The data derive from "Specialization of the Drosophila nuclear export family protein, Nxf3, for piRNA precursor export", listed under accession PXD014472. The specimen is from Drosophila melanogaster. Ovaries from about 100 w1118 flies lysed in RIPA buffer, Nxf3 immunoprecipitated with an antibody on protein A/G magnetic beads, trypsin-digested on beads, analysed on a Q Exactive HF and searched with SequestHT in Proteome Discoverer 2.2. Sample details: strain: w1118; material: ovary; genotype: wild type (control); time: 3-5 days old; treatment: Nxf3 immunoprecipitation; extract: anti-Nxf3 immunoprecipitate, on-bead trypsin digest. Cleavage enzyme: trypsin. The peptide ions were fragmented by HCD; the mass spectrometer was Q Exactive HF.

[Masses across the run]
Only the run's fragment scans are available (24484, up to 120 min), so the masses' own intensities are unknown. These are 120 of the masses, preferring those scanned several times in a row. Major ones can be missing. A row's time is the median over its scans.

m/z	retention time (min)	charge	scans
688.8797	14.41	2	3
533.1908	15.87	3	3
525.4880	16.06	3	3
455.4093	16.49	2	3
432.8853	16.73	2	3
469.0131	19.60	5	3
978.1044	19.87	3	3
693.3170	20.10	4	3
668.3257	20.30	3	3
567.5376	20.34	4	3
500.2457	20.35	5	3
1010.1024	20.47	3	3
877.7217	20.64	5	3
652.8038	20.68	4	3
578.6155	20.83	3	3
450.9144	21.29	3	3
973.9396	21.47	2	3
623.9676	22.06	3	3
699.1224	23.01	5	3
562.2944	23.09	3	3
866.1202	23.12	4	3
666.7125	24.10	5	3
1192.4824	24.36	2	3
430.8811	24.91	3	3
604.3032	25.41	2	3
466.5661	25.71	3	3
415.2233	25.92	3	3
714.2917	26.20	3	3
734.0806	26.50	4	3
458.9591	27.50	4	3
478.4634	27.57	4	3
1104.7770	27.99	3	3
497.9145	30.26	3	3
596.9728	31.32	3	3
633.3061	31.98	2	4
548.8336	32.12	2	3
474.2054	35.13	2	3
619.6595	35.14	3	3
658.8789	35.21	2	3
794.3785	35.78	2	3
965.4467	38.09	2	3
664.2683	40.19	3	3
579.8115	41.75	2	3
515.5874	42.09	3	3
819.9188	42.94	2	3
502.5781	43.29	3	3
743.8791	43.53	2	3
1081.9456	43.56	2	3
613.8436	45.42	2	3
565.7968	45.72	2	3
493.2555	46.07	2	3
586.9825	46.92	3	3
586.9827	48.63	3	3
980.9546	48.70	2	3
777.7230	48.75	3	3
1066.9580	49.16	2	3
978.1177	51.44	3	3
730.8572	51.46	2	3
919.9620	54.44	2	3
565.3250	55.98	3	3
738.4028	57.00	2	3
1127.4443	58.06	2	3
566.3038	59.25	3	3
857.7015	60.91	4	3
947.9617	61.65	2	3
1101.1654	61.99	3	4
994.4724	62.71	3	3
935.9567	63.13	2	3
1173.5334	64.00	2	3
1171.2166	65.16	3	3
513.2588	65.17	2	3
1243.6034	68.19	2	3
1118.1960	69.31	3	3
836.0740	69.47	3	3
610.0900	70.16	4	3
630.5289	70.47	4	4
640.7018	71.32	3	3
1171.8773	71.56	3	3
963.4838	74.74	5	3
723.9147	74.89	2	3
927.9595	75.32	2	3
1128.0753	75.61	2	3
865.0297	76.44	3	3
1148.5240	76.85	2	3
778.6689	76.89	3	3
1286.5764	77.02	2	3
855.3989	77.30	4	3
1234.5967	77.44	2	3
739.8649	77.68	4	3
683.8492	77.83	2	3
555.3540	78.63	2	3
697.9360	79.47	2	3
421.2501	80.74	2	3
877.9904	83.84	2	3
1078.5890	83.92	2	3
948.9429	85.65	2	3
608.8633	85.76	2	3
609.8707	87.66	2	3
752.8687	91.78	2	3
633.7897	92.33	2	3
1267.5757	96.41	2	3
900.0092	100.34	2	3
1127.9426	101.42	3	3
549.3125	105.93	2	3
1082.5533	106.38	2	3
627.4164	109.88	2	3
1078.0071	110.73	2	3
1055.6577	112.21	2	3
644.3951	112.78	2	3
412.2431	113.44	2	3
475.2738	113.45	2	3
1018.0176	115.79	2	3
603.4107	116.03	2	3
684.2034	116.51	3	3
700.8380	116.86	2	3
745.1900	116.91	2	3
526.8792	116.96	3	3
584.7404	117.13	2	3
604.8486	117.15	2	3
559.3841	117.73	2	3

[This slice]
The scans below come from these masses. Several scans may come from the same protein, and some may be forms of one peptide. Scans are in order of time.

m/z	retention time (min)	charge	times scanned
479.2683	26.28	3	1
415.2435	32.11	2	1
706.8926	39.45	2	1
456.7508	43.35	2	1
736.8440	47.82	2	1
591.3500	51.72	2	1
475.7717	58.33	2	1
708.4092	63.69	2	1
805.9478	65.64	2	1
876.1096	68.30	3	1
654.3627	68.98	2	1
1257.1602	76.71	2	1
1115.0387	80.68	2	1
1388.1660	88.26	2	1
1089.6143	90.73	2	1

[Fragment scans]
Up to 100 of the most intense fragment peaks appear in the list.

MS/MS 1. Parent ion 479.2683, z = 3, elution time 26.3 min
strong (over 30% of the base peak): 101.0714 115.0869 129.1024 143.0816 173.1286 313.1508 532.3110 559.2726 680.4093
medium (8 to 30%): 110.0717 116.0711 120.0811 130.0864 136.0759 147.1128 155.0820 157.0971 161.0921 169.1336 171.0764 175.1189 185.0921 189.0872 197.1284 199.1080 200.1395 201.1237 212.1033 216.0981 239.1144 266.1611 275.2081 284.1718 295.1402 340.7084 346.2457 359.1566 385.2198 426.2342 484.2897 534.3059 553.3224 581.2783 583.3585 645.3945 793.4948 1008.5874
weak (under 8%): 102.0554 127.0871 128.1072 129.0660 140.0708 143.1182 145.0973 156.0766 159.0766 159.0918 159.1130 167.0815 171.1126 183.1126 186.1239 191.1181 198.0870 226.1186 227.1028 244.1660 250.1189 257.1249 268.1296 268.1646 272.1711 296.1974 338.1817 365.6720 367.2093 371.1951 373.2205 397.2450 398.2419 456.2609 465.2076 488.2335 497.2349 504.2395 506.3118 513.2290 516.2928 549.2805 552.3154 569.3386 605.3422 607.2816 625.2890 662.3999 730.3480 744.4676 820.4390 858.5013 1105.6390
Ranking:
1. AASTPSQLPVVTHK - confident
Source protein: GM03859p (Kots, Q8T3N7)
What each peak is: 147.1128 [y1 +K] | 284.1718 [y2 +H] | 385.2198 [y3 +T] | 484.2897 [y4 +V] | 583.3585 [y5 +V] | 680.4093 [y6 +P] | 340.7084 [y6(2+)] | 793.4948 [y7 +L] | 1008.5874 [y9 +SQ] | 1105.6390 [y10 +P] | 553.3224 [y10(2+)] | 143.0816 [b2 +AA] | 129.1024 [y1-H2O] | 130.0864 [y1-NH3] | 266.1611 [y2-H2O] | 367.2093 [y3-H2O] | 662.3999 [y6-H2O] | 212.1033 [b3-H2O] | 313.1508 [b4-H2O] | 497.2349 [b6-H2O] | 625.2890 [b7-H2O] | 115.0869 [a2] | 296.1974 [int(PVV)] | 338.1817 [int(VTH)] | 397.2450 [int(PVVT)] | 426.2342 [int(PSQL)] | 534.3059 [int(PVVTH)] | 101.0714 [imm Q] | 110.0717 [imm H]

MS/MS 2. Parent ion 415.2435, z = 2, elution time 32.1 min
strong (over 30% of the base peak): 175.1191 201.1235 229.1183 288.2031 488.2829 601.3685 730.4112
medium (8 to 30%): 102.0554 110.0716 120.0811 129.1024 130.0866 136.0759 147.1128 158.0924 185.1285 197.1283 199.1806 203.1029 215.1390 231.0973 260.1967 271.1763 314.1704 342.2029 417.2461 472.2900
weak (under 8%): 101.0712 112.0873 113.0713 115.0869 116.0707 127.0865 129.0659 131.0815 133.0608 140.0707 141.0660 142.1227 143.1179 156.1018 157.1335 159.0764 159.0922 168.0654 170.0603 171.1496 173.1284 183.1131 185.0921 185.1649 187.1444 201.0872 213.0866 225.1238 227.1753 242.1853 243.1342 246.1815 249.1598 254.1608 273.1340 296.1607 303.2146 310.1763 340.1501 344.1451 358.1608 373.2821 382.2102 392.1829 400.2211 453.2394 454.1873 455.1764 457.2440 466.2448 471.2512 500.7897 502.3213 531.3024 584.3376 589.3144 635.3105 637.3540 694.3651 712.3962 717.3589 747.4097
Ranking:
1. VELAEIR - confident
Source protein: GM03859p (Kots, Q8T3N7)
What each peak is: 175.1191 [y1 +R] | 288.2031 [y2 +I] | 417.2461 [y3 +E] | 488.2829 [y4 +A] | 601.3685 [y5 +L] | 730.4112 [y6 +E] | 229.1183 [b2 +VE] | 342.2029 [b3 +L] | 158.0924 [y1-NH3] | 271.1763 [y2-NH3] | 400.2211 [y3-NH3] | 584.3376 [y5-NH3] | 712.3962 [y6-H2O] | 637.3540 [b6-H2O] | 201.1235 [a2] | 157.1335 [int(LA-CO)] | 185.1285 [int(LA)] | 201.0872 [int(AE)] | 215.1390 [int(EL-CO)] | 225.1238 [int(EL-H2O)] | 243.1342 [int(EL)] | 296.1607 [int(ELA-H2O)] | 314.1704 [int(ELA)] | 102.0554 [imm E] | 112.0873 [imm R-NH3]

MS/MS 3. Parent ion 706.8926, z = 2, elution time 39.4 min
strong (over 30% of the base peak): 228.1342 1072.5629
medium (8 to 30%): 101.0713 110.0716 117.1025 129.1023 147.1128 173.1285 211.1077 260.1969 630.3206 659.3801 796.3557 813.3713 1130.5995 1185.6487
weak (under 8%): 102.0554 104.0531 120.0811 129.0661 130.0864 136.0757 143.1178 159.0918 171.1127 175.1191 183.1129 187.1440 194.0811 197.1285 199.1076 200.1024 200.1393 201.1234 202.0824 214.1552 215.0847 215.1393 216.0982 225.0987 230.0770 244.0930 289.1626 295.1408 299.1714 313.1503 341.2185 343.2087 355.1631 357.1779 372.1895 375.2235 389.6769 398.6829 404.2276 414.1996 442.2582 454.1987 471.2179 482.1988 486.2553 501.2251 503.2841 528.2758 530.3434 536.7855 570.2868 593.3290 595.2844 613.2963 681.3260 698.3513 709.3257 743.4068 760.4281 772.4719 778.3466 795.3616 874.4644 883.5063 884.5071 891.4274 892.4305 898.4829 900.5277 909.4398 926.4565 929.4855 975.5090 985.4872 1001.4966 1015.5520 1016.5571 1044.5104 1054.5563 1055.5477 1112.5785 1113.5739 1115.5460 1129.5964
Ranking:
1. VQLPTNTGVQDIK - confident
Source protein: GM03859p (Kots, Q8T3N7)
What each peak is: 147.1128 [y1 +K] | 260.1969 [y2 +I] | 375.2235 [y3 +D] | 503.2841 [y4 +Q] | 874.4644 [y8] | 975.5090 [y9 +T] | 1072.5629 [y10 +P] | 536.7855 [y10(2+)] | 1185.6487 [y11 +L] | 593.3290 [y11(2+)] | 228.1342 [b2 +VQ] | 341.2185 [b3 +L] | 129.1023 [y1-H2O] | 130.0864 [y1-NH3] | 486.2553 [y4-NH3] | 1054.5563 [y10-H2O] | 528.2758 [y10-NH3(2+)] | 211.1077 [b2-NH3] | 200.1393 [a2] | 171.1127 [int(PT-CO)] | 199.1076 [int(PT)] | 216.0982 [int(TN)] | 244.0930 [int(QD)] | 295.1408 [int(PTN-H2O)] | 313.1503 [int(PTN)] | 357.1779 [int(QDI)] | 372.1895 [int(NTGV)] | 414.1996 [int(PTNT)] | 471.2179 [int(PTNTG)] | 570.2868 [int(PTNTGV)] | 101.0713 [imm Q]

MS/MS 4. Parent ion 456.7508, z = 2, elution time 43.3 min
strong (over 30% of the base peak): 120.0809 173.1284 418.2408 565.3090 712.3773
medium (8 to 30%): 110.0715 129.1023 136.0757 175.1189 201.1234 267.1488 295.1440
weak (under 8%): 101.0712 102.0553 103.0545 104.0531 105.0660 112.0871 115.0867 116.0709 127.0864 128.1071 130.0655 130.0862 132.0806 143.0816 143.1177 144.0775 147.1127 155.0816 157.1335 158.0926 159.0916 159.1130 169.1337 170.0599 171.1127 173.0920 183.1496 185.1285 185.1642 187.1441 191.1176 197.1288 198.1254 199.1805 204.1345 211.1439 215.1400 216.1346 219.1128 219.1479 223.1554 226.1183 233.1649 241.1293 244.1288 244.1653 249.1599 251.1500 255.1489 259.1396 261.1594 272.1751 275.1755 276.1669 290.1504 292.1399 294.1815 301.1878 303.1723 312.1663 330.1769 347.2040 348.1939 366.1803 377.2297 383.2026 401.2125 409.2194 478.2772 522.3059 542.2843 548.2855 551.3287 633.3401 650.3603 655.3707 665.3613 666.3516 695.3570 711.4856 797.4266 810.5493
Ranking:
1. SIFFAATR - confident
Source protein: GM03859p (Kots, Q8T3N7)
What each peak is: 175.1189 [y1 +R] | 276.1669 [y2 +T] | 347.2040 [y3 +A] | 418.2408 [y4 +A] | 565.3090 [y5 +F] | 712.3773 [y6 +F] | 201.1234 [b2 +SI] | 348.1939 [b3 +F] | 158.0926 [y1-NH3] | 259.1396 [y2-NH3] | 401.2125 [y4-NH3] | 695.3570 [y6-NH3] | 548.2855 [b5-H2O] | 173.1284 [a2] | 115.0867 [int(AA-CO)] | 143.0816 [int(AA)] | 155.0816 [int(AT-H2O)] | 173.0920 [int(AT)] | 191.1176 [int(FA-CO)] | 219.1128 [int(FA)] | 226.1183 [int(AAT-H2O)] | 233.1649 [int(IF-CO)] | 244.1288 [int(AAT)] | 261.1594 [int(IF)] | 267.1488 [int(FF-CO)] | 290.1504 [int(FAA)] | 295.1440 [int(FF)] | 366.1803 [int(FFA)] | 112.0871 [imm R-NH3] | 120.0809 [imm F]

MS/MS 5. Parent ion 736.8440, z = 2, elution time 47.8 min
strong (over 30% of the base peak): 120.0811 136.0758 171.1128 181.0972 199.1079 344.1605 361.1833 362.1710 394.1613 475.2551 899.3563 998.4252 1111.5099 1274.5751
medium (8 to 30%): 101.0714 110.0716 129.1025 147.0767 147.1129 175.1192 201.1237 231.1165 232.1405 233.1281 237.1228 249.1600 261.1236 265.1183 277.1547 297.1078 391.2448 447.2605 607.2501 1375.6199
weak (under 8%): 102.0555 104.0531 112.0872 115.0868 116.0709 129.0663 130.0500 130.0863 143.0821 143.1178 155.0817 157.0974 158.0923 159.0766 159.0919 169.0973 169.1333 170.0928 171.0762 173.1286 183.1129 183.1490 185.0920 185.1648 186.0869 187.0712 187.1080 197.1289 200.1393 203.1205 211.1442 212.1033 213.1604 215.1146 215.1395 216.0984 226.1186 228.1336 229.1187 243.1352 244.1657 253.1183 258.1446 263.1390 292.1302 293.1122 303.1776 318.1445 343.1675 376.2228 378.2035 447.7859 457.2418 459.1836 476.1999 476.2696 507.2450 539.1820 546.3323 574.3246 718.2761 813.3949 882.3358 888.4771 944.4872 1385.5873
Ranking:
1. PTYLVYEMDEGR - confident
Source protein: GM03859p (Kots, Q8T3N7)
What each peak is: 175.1192 [y1 +R] | 232.1405 [y2 +G] | 361.1833 [y3 +E] | 607.2501 [y5 +MD] | 899.3563 [y7 +YE] | 998.4252 [y8 +V] | 1111.5099 [y9 +L] | 1274.5751 [y10 +Y] | 1375.6199 [y11 +T] | 199.1079 [b2 +PT] | 362.1710 [b3 +Y] | 475.2551 [b4 +L] | 574.3246 [b5 +V] | 158.0923 [y1-NH3] | 215.1146 [y2-NH3] | 459.1836 [y4-NH3] | 718.2761 [y6-H2O] | 882.3358 [y7-NH3] | 181.0972 [b2-H2O] | 344.1605 [b3-H2O] | 457.2418 [b4-H2O] | 171.1128 [a2] | 447.2605 [a4] | 546.3323 [a5] | 159.0766 [int(EG-CO)] | 185.1648 [int(LV-CO)] | 187.0712 [int(EG)] | 213.1604 [int(LV)] | 237.1228 [int(TY-CO)] | 249.1600 [int(YL-CO)] | 263.1390 [int(VY)] | 265.1183 [int(TY)] | 277.1547 [int(YL)] | 293.1122 [int(YE)] | 376.2228 [int(YLV)] | 378.2035 [int(TYL)] | 539.1820 [int(YEMD)] | 102.0555 [imm E] | 104.0531 [imm M] | 112.0872 [imm R-NH3] | 136.0758 [imm Y]

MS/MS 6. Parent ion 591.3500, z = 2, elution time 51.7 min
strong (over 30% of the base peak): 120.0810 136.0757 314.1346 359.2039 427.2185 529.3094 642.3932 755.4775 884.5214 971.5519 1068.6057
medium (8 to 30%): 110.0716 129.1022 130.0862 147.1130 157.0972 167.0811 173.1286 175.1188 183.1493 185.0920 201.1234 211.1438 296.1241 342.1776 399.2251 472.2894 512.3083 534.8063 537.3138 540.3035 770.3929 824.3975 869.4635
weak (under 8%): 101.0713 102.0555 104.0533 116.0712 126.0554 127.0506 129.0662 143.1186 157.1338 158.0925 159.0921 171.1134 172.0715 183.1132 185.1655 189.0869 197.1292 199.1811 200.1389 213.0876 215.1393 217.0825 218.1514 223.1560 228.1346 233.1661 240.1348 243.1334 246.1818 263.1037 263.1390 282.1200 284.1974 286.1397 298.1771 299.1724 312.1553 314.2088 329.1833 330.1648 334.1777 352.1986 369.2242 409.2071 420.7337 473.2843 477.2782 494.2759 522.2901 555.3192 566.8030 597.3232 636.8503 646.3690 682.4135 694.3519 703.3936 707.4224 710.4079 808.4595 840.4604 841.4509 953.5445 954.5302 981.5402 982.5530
Ranking:
1. IPSELLGLPSR - confident
Source protein: GM03859p (Kots, Q8T3N7)
What each peak is: 175.1188 [y1 +R] | 359.2039 [y3 +PS] | 472.2894 [y4 +L] | 529.3094 [y5 +G] | 642.3932 [y6 +L] | 755.4775 [y7 +L] | 884.5214 [y8 +E] | 971.5519 [y9 +S] | 1068.6057 [y10 +P] | 534.8063 [y10(2+)] | 211.1438 [b2 +IP] | 298.1771 [b3 +S] | 427.2185 [b4 +E] | 540.3035 [b5 +L] | 710.4079 [b7 +LG] | 158.0925 [y1-NH3] | 342.1776 [y3-NH3] | 953.5445 [y9-H2O] | 954.5302 [y9-NH3] | 477.2782 [y9-H2O(2+)] | 409.2071 [b4-H2O] | 522.2901 [b5-H2O] | 183.1493 [a2] | 399.2251 [a4] | 512.3083 [a5] | 682.4135 [a7] | 143.1186 [int(LG-CO)] | 157.0972 [int(PS-CO)] | 167.0811 [int(PS-H2O)] | 171.1134 [int(LG)] | 185.0920 [int(PS)] | 189.0869 [int(SE-CO)] | 215.1393 [int(EL-CO)] | 217.0825 [int(SE)] | 243.1334 [int(EL)] | 284.1974 [int(LLG)] | 296.1241 [int(PSE-H2O)] | 312.1553 [int(SEL-H2O)] | 314.1346 [int(PSE)] | 330.1648 [int(SEL)] | 597.3232 [int(PSELLG)] | 102.0555 [imm E]

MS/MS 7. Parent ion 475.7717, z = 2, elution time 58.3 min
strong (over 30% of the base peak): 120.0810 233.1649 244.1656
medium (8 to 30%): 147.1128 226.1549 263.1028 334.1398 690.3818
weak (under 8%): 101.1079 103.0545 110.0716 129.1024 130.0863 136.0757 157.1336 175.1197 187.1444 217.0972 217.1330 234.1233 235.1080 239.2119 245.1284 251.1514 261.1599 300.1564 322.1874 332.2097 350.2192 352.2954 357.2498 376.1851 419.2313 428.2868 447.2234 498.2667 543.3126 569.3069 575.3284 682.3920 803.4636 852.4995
Ranking:
1. FLFDALPK - confident
Source protein: GM03859p (Kots, Q8T3N7)
What each peak is: 147.1128 [y1 +K] | 244.1656 [y2 +P] | 357.2498 [y3 +L] | 428.2868 [y4 +A] | 543.3126 [y5 +D] | 690.3818 [y6 +F] | 803.4636 [y7 +L] | 261.1599 [b2 +FL] | 129.1024 [y1-H2O] | 130.0863 [y1-NH3] | 226.1549 [y2-H2O] | 233.1649 [a2] | 235.1080 [int(FD-CO)] | 263.1028 [int(FD)] | 300.1564 [int(DAL)] | 334.1398 [int(FDA)] | 376.1851 [int(LFD)] | 447.2234 [int(LFDA)] | 101.1079 [imm K] | 120.0810 [imm F]

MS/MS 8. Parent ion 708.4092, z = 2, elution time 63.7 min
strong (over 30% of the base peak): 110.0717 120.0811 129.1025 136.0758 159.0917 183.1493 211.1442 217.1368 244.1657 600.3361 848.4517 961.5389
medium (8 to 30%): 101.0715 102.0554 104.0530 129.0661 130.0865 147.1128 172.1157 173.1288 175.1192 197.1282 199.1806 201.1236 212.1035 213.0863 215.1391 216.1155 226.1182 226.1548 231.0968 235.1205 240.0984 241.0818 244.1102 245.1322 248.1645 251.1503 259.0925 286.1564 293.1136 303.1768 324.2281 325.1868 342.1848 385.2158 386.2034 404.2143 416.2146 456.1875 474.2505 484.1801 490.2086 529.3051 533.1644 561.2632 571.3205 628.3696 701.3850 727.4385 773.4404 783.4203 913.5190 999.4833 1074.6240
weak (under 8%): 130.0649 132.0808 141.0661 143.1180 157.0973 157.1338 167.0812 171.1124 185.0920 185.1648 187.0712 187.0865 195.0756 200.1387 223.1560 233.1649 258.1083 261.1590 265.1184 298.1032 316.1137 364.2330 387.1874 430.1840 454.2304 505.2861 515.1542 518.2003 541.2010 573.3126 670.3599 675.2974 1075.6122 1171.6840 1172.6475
Ranking:
1. MLPLIFTPVQEK - fairly confident
Source protein: GM03859p (Kots, Q8T3N7)
What each peak is: 147.1128 [y1 +K] | 404.2143 [y3 +QE] | 600.3361 [y5 +PV] | 701.3850 [y6 +T] | 848.4517 [y7 +F] | 961.5389 [y8 +I] | 1074.6240 [y9 +L] | 1171.6840 [y10 +P] | 245.1322 [b2 +ML] | 342.1848 [b3 +P] | 913.5190 [b8] | 129.1025 [y1-H2O] | 130.0865 [y1-NH3] | 386.2034 [y3-H2O] | 387.1874 [y3-NH3] | 416.2146 [y7-NH3(2+)] | 529.3051 [y9-NH3(2+)] | 217.1368 [a2] | 324.2281 [int(LPL)] | 325.1868 [int(PVQ)] | 454.2304 [int(PVQE)] | 101.0715 [imm Q] | 102.0554 [imm E] | 104.0530 [imm M] | 120.0811 [imm F]

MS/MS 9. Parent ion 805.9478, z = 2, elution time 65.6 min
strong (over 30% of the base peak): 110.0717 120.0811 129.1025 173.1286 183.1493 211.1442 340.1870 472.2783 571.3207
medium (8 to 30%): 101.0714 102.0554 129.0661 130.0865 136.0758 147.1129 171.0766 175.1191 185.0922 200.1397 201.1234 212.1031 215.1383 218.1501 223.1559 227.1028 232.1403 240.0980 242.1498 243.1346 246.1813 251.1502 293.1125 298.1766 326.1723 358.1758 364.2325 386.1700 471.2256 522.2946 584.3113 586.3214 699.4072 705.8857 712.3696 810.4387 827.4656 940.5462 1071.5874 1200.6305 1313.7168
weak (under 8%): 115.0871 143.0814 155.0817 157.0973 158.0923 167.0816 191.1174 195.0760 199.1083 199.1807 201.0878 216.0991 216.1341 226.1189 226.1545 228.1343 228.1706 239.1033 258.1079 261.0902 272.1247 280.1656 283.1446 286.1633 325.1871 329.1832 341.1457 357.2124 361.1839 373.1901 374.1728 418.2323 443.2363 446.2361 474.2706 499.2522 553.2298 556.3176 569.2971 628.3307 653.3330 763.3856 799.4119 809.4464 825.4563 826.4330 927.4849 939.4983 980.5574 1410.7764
Ranking:
1. SLPLEMLQLNPEVK - confident
Source protein: GM03859p (Kots, Q8T3N7)
What each peak is: 147.1129 [y1 +K] | 246.1813 [y2 +V] | 472.2783 [y4 +PE] | 586.3214 [y5 +N] | 699.4072 [y6 +L] | 827.4656 [y7 +Q] | 940.5462 [y8 +L] | 1071.5874 [y9 +M] | 1200.6305 [y10 +E] | 1313.7168 [y11 +L] | 1410.7764 [y12 +P] | 705.8857 [y12(2+)] | 201.1234 [b2 +SL] | 298.1766 [b3 +P] | 129.1025 [y1-H2O] | 130.0865 [y1-NH3] | 228.1706 [y2-H2O] | 357.2124 [y3-H2O] | 569.2971 [y5-NH3] | 809.4464 [y7-H2O] | 810.4387 [y7-NH3] | 280.1656 [b3-H2O] | 522.2946 [b5-H2O] | 653.3330 [b6-H2O] | 173.1286 [a2] | 325.1871 [int(LNP)] | 326.1723 [int(PEV)] | 340.1870 [int(PLE)] | 341.1457 [int(NPE)] | 373.1901 [int(MLQ)] | 374.1728 [int(LEM)] | 471.2256 [int(PLEM)] | 584.3113 [int(PLEML)] | 712.3696 [int(PLEMLQ)] | 101.0714 [imm Q] | 102.0554 [imm E]

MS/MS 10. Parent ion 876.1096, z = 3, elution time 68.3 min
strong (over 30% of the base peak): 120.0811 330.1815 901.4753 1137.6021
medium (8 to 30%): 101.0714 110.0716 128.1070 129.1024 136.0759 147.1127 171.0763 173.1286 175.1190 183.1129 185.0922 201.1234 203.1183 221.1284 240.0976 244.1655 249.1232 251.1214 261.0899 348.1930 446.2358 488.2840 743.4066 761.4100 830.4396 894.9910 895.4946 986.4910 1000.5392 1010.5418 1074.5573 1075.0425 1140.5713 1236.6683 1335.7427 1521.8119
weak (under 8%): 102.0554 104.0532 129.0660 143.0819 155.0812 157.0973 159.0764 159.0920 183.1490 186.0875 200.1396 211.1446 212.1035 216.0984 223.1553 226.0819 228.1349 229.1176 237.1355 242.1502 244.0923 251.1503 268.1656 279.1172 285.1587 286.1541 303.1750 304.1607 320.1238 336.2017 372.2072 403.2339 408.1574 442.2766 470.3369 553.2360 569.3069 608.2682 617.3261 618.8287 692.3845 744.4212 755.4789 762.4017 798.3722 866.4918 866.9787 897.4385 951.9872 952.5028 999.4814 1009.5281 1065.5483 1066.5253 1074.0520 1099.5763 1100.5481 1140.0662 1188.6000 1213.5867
Ranking:
1. VTFMENDGPIWVVHVANVEAIER as its M+1 isotope - fairly confident
2. VTFMEN[Deamidated]DGPIWVVHVANVEAIER - doubtful
Either deamidation, or the instrument picked a heavier isotope.
Source protein: GM03859p (Kots, Q8T3N7)
What each peak is (best match): 175.1190 [y1 +R] | 304.1607 [y2 +E] | 488.2840 [y4 +AI] | 617.3261 [y5 +E] | 830.4396 [y7 +NV] | 901.4753 [y8 +A] | 1000.5392 [y9 +V] | 1137.6021 [y10 +H] | 569.3069 [y10(2+)] | 1236.6683 [y11 +V] | 618.8287 [y11(2+)] | 1335.7427 [y12 +V] | 1521.8119 [y13 +W] | 761.4100 [y13(2+)] | 866.4918 [y15(2+) +PI] | 894.9910 [y16(2+) +G] | 952.5028 [y17(2+) +D] | 1009.5281 [y18(2+) +N] | 1074.0520 [y19(2+) +E] | 201.1234 [b2 +VT] | 348.1930 [b3 +F] | 608.2682 [b5 +ME] | 286.1541 [y2-H2O] | 1065.5483 [y19-NH3(2+)] | 183.1129 [b2-H2O] | 330.1815 [b3-H2O] | 173.1286 [a2] | 155.0812 [int(GP)] | 183.1490 [int(PI-CO)] | 186.0875 [int(AN)] | 211.1446 [int(PI)] | 216.0984 [int(EN-CO)] | 221.1284 [int(TF-CO)] | 226.0819 [int(EN-H2O)] | 229.1176 [int(VE)] | 237.1355 [int(VH)] | 244.0923 [int(EN)] | 249.1232 [int(TF)] | 251.1214 [int(FM-CO)] | 261.0899 [int(ME)] | 268.1656 [int(GPI)] | 279.1172 [int(FM)] | 336.2017 [int(VVH)] | 408.1574 [int(FME)] | 102.0554 [imm E] | 104.0532 [imm M] | 110.0716 [imm H] | 120.0811 [imm F] | 159.0920 [imm W] | 895.4946 [y16(2+) iso1] | 1074.5573 [y19(2+) iso1]

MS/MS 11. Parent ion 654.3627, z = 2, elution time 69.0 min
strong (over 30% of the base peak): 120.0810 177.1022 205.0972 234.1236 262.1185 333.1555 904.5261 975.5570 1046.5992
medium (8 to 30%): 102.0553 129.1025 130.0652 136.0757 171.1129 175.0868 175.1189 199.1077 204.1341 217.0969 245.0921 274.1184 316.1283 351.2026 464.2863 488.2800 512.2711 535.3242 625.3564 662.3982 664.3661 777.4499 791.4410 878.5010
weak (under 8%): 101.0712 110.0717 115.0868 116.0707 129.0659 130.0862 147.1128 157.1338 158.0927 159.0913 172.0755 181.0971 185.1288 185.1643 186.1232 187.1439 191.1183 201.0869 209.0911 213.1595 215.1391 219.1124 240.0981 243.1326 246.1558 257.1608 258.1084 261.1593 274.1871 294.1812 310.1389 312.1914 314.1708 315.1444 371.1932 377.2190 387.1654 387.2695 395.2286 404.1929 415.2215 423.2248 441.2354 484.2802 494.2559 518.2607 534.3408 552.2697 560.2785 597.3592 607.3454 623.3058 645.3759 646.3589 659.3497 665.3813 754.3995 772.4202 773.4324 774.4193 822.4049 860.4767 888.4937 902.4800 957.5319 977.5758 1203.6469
Ranking:
1. NFAALEQFLVR - confident
Source protein: GM03859p (Kots, Q8T3N7)
What each peak is: 175.1189 [y1 +R] | 274.1871 [y2 +V] | 387.2695 [y3 +L] | 534.3408 [y4 +F] | 662.3982 [y5 +Q] | 791.4410 [y6 +E] | 904.5261 [y7 +L] | 975.5570 [y8 +A] | 488.2800 [y8(2+)] | 1046.5992 [y9 +A] | 262.1185 [b2 +NF] | 333.1555 [b3 +A] | 404.1929 [b4 +A] | 158.0927 [y1-NH3] | 257.1608 [y2-NH3] | 645.3759 [y5-NH3] | 773.4324 [y6-H2O] | 774.4193 [y6-NH3] | 245.0921 [b2-NH3] | 315.1444 [b3-H2O] | 316.1283 [b3-NH3] | 387.1654 [b4-NH3] | 234.1236 [a2] | 157.1338 [int(AL-CO)] | 185.1288 [int(AL)] | 185.1643 [int(LV-CO)] | 191.1183 [int(FA-CO)] | 213.1595 [int(LV)] | 215.1391 [int(LE-CO)] | 219.1124 [int(FA)] | 240.0981 [int(EQ-H2O)] | 243.1326 [int(LE)] | 258.1084 [int(EQ)] | 261.1593 [int(FL)] | 314.1708 [int(ALE)] | 371.1932 [int(LEQ)] | 518.2607 [int(LEQF)] | 101.0712 [imm Q] | 102.0553 [imm E] | 120.0810 [imm F]

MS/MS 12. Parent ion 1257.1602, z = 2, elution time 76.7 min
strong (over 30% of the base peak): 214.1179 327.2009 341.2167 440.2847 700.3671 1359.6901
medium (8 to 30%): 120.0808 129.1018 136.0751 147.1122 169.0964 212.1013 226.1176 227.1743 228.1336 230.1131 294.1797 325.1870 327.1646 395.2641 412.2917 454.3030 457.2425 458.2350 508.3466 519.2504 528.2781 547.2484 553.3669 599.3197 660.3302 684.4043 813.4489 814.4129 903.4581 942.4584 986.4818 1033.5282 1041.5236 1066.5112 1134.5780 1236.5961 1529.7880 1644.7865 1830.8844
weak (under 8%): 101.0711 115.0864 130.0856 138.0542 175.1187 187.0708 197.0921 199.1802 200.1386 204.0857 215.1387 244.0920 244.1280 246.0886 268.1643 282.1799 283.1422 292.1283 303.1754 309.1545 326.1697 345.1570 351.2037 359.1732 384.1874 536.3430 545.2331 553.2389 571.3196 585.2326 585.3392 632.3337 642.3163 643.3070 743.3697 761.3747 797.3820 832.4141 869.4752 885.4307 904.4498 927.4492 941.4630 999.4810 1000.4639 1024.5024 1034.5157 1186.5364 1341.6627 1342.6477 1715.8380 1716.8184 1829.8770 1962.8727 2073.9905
Ranking:
1. VNLILMNADGLPQTGYITAAYFK - confident
Source protein: GM03859p (Kots, Q8T3N7)
What each peak is: 147.1122 [y1 +K] | 294.1797 [y2 +F] | 457.2425 [y3 +Y] | 528.2781 [y4 +A] | 599.3197 [y5 +A] | 700.3671 [y6 +T] | 813.4489 [y7 +I] | 1033.5282 [y9 +GY] | 1134.5780 [y10 +T] | 1359.6901 [y12 +PQ] | 1529.7880 [y14 +GL] | 1715.8380 [y16 +AD] | 1829.8770 [y17 +N] | 2073.9905 [y19 +LM] | 214.1179 [b2 +VN] | 327.2009 [b3 +L] | 440.2847 [b4 +I] | 553.3669 [b5 +L] | 684.4043 [b6 +M] | 869.4752 [b8 +NA] | 1041.5236 [b10 +DG] | 129.1018 [y1-H2O] | 130.0856 [y1-NH3] | 1341.6627 [y12-H2O] | 1342.6477 [y12-NH3] | 197.0921 [b2-NH3] | 536.3430 [b5-NH3] | 1024.5024 [b10-NH3] | 412.2917 [a4] | 187.0708 [int(AD)] | 199.1802 [int(LI-CO)] | 200.1386 [int(NL-CO)] | 212.1013 [int(QT-H2O)] | 215.1387 [int(IT)] | 226.1176 [int(PQ)] | 227.1743 [int(LI)] | 228.1336 [int(NL)] | 230.1131 [int(QT)] | 244.0920 [int(ADG)] | 244.1280 [int(TAA)] | 246.0886 [int(MN)] | 268.1643 [int(GLP)] | 309.1545 [int(PQT-H2O)] | 327.1646 [int(PQT)] | 341.2167 [int(NLI)] | 359.1732 [int(LMN)] | 384.1874 [int(PQTG)] | 454.3030 [int(NLIL)] | 547.2484 [int(PQTGY)] | 660.3302 [int(PQTGYI)] | 101.0711 [imm Q] | 120.0808 [imm F] | 136.0751 [imm Y] | 1830.8844 [y17 iso1]

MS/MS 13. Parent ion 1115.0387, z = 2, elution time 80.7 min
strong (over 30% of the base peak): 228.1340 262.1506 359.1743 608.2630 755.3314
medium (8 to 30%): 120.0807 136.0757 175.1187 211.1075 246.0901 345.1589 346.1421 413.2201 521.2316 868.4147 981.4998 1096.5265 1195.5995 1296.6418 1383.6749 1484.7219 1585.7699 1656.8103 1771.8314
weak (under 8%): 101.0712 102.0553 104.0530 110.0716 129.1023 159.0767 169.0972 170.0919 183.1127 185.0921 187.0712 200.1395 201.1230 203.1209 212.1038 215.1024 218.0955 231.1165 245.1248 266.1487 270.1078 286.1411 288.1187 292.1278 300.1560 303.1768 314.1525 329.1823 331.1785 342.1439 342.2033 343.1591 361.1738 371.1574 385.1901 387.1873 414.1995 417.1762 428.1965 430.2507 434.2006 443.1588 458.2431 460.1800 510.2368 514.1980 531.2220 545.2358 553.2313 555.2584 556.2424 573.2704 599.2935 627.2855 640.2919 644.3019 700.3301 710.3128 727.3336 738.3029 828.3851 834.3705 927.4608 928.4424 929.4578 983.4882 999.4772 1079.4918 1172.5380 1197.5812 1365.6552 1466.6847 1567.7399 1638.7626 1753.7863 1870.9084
Ranking:
1. LNMVDATTSTVDLLFSSGDSR - confident
Source protein: GM03859p (Kots, Q8T3N7)
What each peak is: 175.1187 [y1 +R] | 262.1506 [y2 +S] | 434.2006 [y4 +GD] | 521.2316 [y5 +S] | 608.2630 [y6 +S] | 755.3314 [y7 +F] | 868.4147 [y8 +L] | 981.4998 [y9 +L] | 1096.5265 [y10 +D] | 1195.5995 [y11 +V] | 1296.6418 [y12 +T] | 1383.6749 [y13 +S] | 1484.7219 [y14 +T] | 1585.7699 [y15 +T] | 1656.8103 [y16 +A] | 1771.8314 [y17 +D] | 1870.9084 [y18 +V] | 228.1340 [b2 +LN] | 359.1743 [b3 +M] | 458.2431 [b4 +V] | 573.2704 [b5 +D] | 644.3019 [b6 +A] | 245.1248 [y2-NH3] | 417.1762 [y4-NH3] | 738.3029 [y7-NH3] | 1079.4918 [y10-NH3] | 1365.6552 [y13-H2O] | 211.1075 [b2-NH3] | 342.1439 [b3-NH3] | 555.2584 [b5-H2O] | 556.2424 [b5-NH3] | 627.2855 [b6-NH3] | 828.3851 [b8-H2O] | 200.1395 [a2] | 331.1785 [a3] | 430.2507 [a4] | 159.0767 [int(DA-CO)] | 183.1127 [int(TV-H2O)] | 187.0712 [int(DA)] | 201.1230 [int(TV)] | 203.1209 [int(MV-CO)] | 215.1024 [int(VD)] | 218.0955 [int(NM-CO)] | 231.1165 [int(MV)] | 246.0901 [int(NM)] | 270.1078 [int(DAT-H2O)] | 286.1411 [int(VDA)] | 288.1187 [int(DAT)] | 342.2033 [int(DLL)] | 345.1589 [int(NMV)] | 346.1421 [int(MVD)] | 361.1738 [int(ATTS)] | 387.1873 [int(VDAT)] | 104.0530 [imm M] | 120.0807 [imm F]

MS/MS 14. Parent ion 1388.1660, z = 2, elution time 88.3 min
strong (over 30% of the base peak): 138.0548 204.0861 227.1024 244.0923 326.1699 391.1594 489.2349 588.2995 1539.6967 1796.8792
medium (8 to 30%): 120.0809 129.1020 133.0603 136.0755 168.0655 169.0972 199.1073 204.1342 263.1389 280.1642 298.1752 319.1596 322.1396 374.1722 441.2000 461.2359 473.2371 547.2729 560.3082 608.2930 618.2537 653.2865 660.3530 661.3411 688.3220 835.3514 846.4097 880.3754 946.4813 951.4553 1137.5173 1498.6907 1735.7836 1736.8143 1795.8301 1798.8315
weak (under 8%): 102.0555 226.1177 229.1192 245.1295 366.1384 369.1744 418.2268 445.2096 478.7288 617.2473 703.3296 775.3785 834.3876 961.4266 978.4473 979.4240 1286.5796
Ranking:
1. DQFPEVYVPTVFEN[Deamidated]YVADIEVDGK as its M+1 isotope - fairly confident
Source protein: Ras-like GTP-binding protein Rho1 (Rho1, P48148)
What each peak is: 204.1342 [y2 +GK] | 319.1596 [y3 +D] | 418.2268 [y4 +V] | 547.2729 [y5 +E] | 660.3530 [y6 +I] | 775.3785 [y7 +D] | 846.4097 [y8 +A] | 1796.8792 [y16] | 244.0923 [b2 +DQ] | 391.1594 [b3 +F] | 617.2473 [b5 +PE] | 978.4473 [b8 +VYV] | 129.1020 [y1-H2O] | 961.4266 [b8-NH3] | 280.1642 [int(VPT-H2O)] | 298.1752 [int(VPT)] | 326.1699 [int(PEV)] | 374.1722 [int(FPE)] | 461.2359 [int(YVPT)] | 473.2371 [int(FPEV)] | 489.2349 [int(PEVY)] | 588.2995 [int(PEVYV)] | 102.0555 [imm E] | 120.0809 [imm F] | 136.0755 [imm Y] | 618.2537 [b5 iso1]

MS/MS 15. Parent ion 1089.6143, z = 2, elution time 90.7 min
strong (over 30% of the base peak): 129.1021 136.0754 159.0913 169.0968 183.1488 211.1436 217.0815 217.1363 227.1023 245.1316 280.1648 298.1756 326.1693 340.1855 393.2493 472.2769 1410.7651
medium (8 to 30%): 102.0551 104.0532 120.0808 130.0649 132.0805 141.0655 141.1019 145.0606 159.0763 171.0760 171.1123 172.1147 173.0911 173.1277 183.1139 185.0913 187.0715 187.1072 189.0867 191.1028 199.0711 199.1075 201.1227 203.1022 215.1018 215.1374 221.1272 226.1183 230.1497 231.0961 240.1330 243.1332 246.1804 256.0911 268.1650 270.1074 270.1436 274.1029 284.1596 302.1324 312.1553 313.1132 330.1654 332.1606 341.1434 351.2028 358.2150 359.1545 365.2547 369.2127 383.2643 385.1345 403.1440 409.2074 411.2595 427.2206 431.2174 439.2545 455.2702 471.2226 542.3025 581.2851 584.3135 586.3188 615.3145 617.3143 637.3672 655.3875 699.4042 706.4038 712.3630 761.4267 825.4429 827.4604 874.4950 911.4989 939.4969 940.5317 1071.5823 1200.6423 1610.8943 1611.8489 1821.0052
Compared with scan 9, the neutral mass is about 567.33 Da heavier. The peaks in common include that scan's y4, y5, y6, y7, y8, y9, y10 and y12.
Ranking:
1. MIIPLSLPLEMLQLNPEVK - confident
Source protein: GM03859p (Kots, Q8T3N7)
What each peak is: 246.1804 [y2 +VK] | 472.2769 [y4 +PE] | 586.3188 [y5 +N] | 699.4042 [y6 +L] | 827.4604 [y7 +Q] | 940.5317 [y8 +L] | 1071.5823 [y9 +M] | 1200.6423 [y10 +E] | 1410.7651 [y12 +PL] | 1610.8943 [y14 +SL] | 1821.0052 [y16 +PL] | 245.1316 [b2 +MI] | 358.2150 [b3 +I] | 455.2702 [b4 +P] | 655.3875 [b6 +LS] | 129.1021 [y1-H2O] | 637.3672 [b6-H2O] | 217.1363 [a2] | 280.1648 [int(PLS-H2O)] | 298.1756 [int(PLS)] | 326.1693 [int(PEV)] | 340.1855 [int(PLE)] | 341.1434 [int(NPE)] | 411.2595 [int(IPLS)] | 584.3135 [int(PLEML)] | 102.0551 [imm E] | 104.0532 [imm M]

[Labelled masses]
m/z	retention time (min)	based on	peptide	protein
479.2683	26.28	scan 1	AASTPSQLPVVTHK	Kots
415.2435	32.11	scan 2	VELAEIR	Kots
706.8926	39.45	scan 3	VQLPTNTGVQDIK	Kots
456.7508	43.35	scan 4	SIFFAATR	Kots
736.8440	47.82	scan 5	PTYLVYEMDEGR	Kots
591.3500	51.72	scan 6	IPSELLGLPSR	Kots
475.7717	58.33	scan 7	FLFDALPK	Kots
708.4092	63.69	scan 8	MLPLIFTPVQEK	Kots
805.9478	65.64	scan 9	SLPLEMLQLNPEVK	Kots
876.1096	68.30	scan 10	VTFMENDGPIWVVHVANVEAIER as its M+1 isotope	Kots
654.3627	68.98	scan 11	NFAALEQFLVR	Kots
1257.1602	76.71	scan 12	VNLILMNADGLPQTGYITAAYFK	Kots
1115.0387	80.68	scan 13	LNMVDATTSTVDLLFSSGDSR	Kots
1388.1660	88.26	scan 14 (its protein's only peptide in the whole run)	DQFPEVYVPTVFEN[Deamidated]YVADIEVDGK as its M+1 isotope	Rho1 (rests on one peptide)
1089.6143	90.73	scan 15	MIIPLSLPLEMLQLNPEVK	Kots

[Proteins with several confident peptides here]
- Scans 1, 2, 3, 4, 5, 6, 7, 8, 9, 10, 11, 12, 13 and 15: 14 peptides of GM03859p (Kots, Q8T3N7). These scans cover residues 116-138, 222-234, 258-276, 328-335, 354-365, 375-385, 547-553, 604-624, 630-641, 649-662, 707-714, 723-745 and 849-859 of its 892 residues.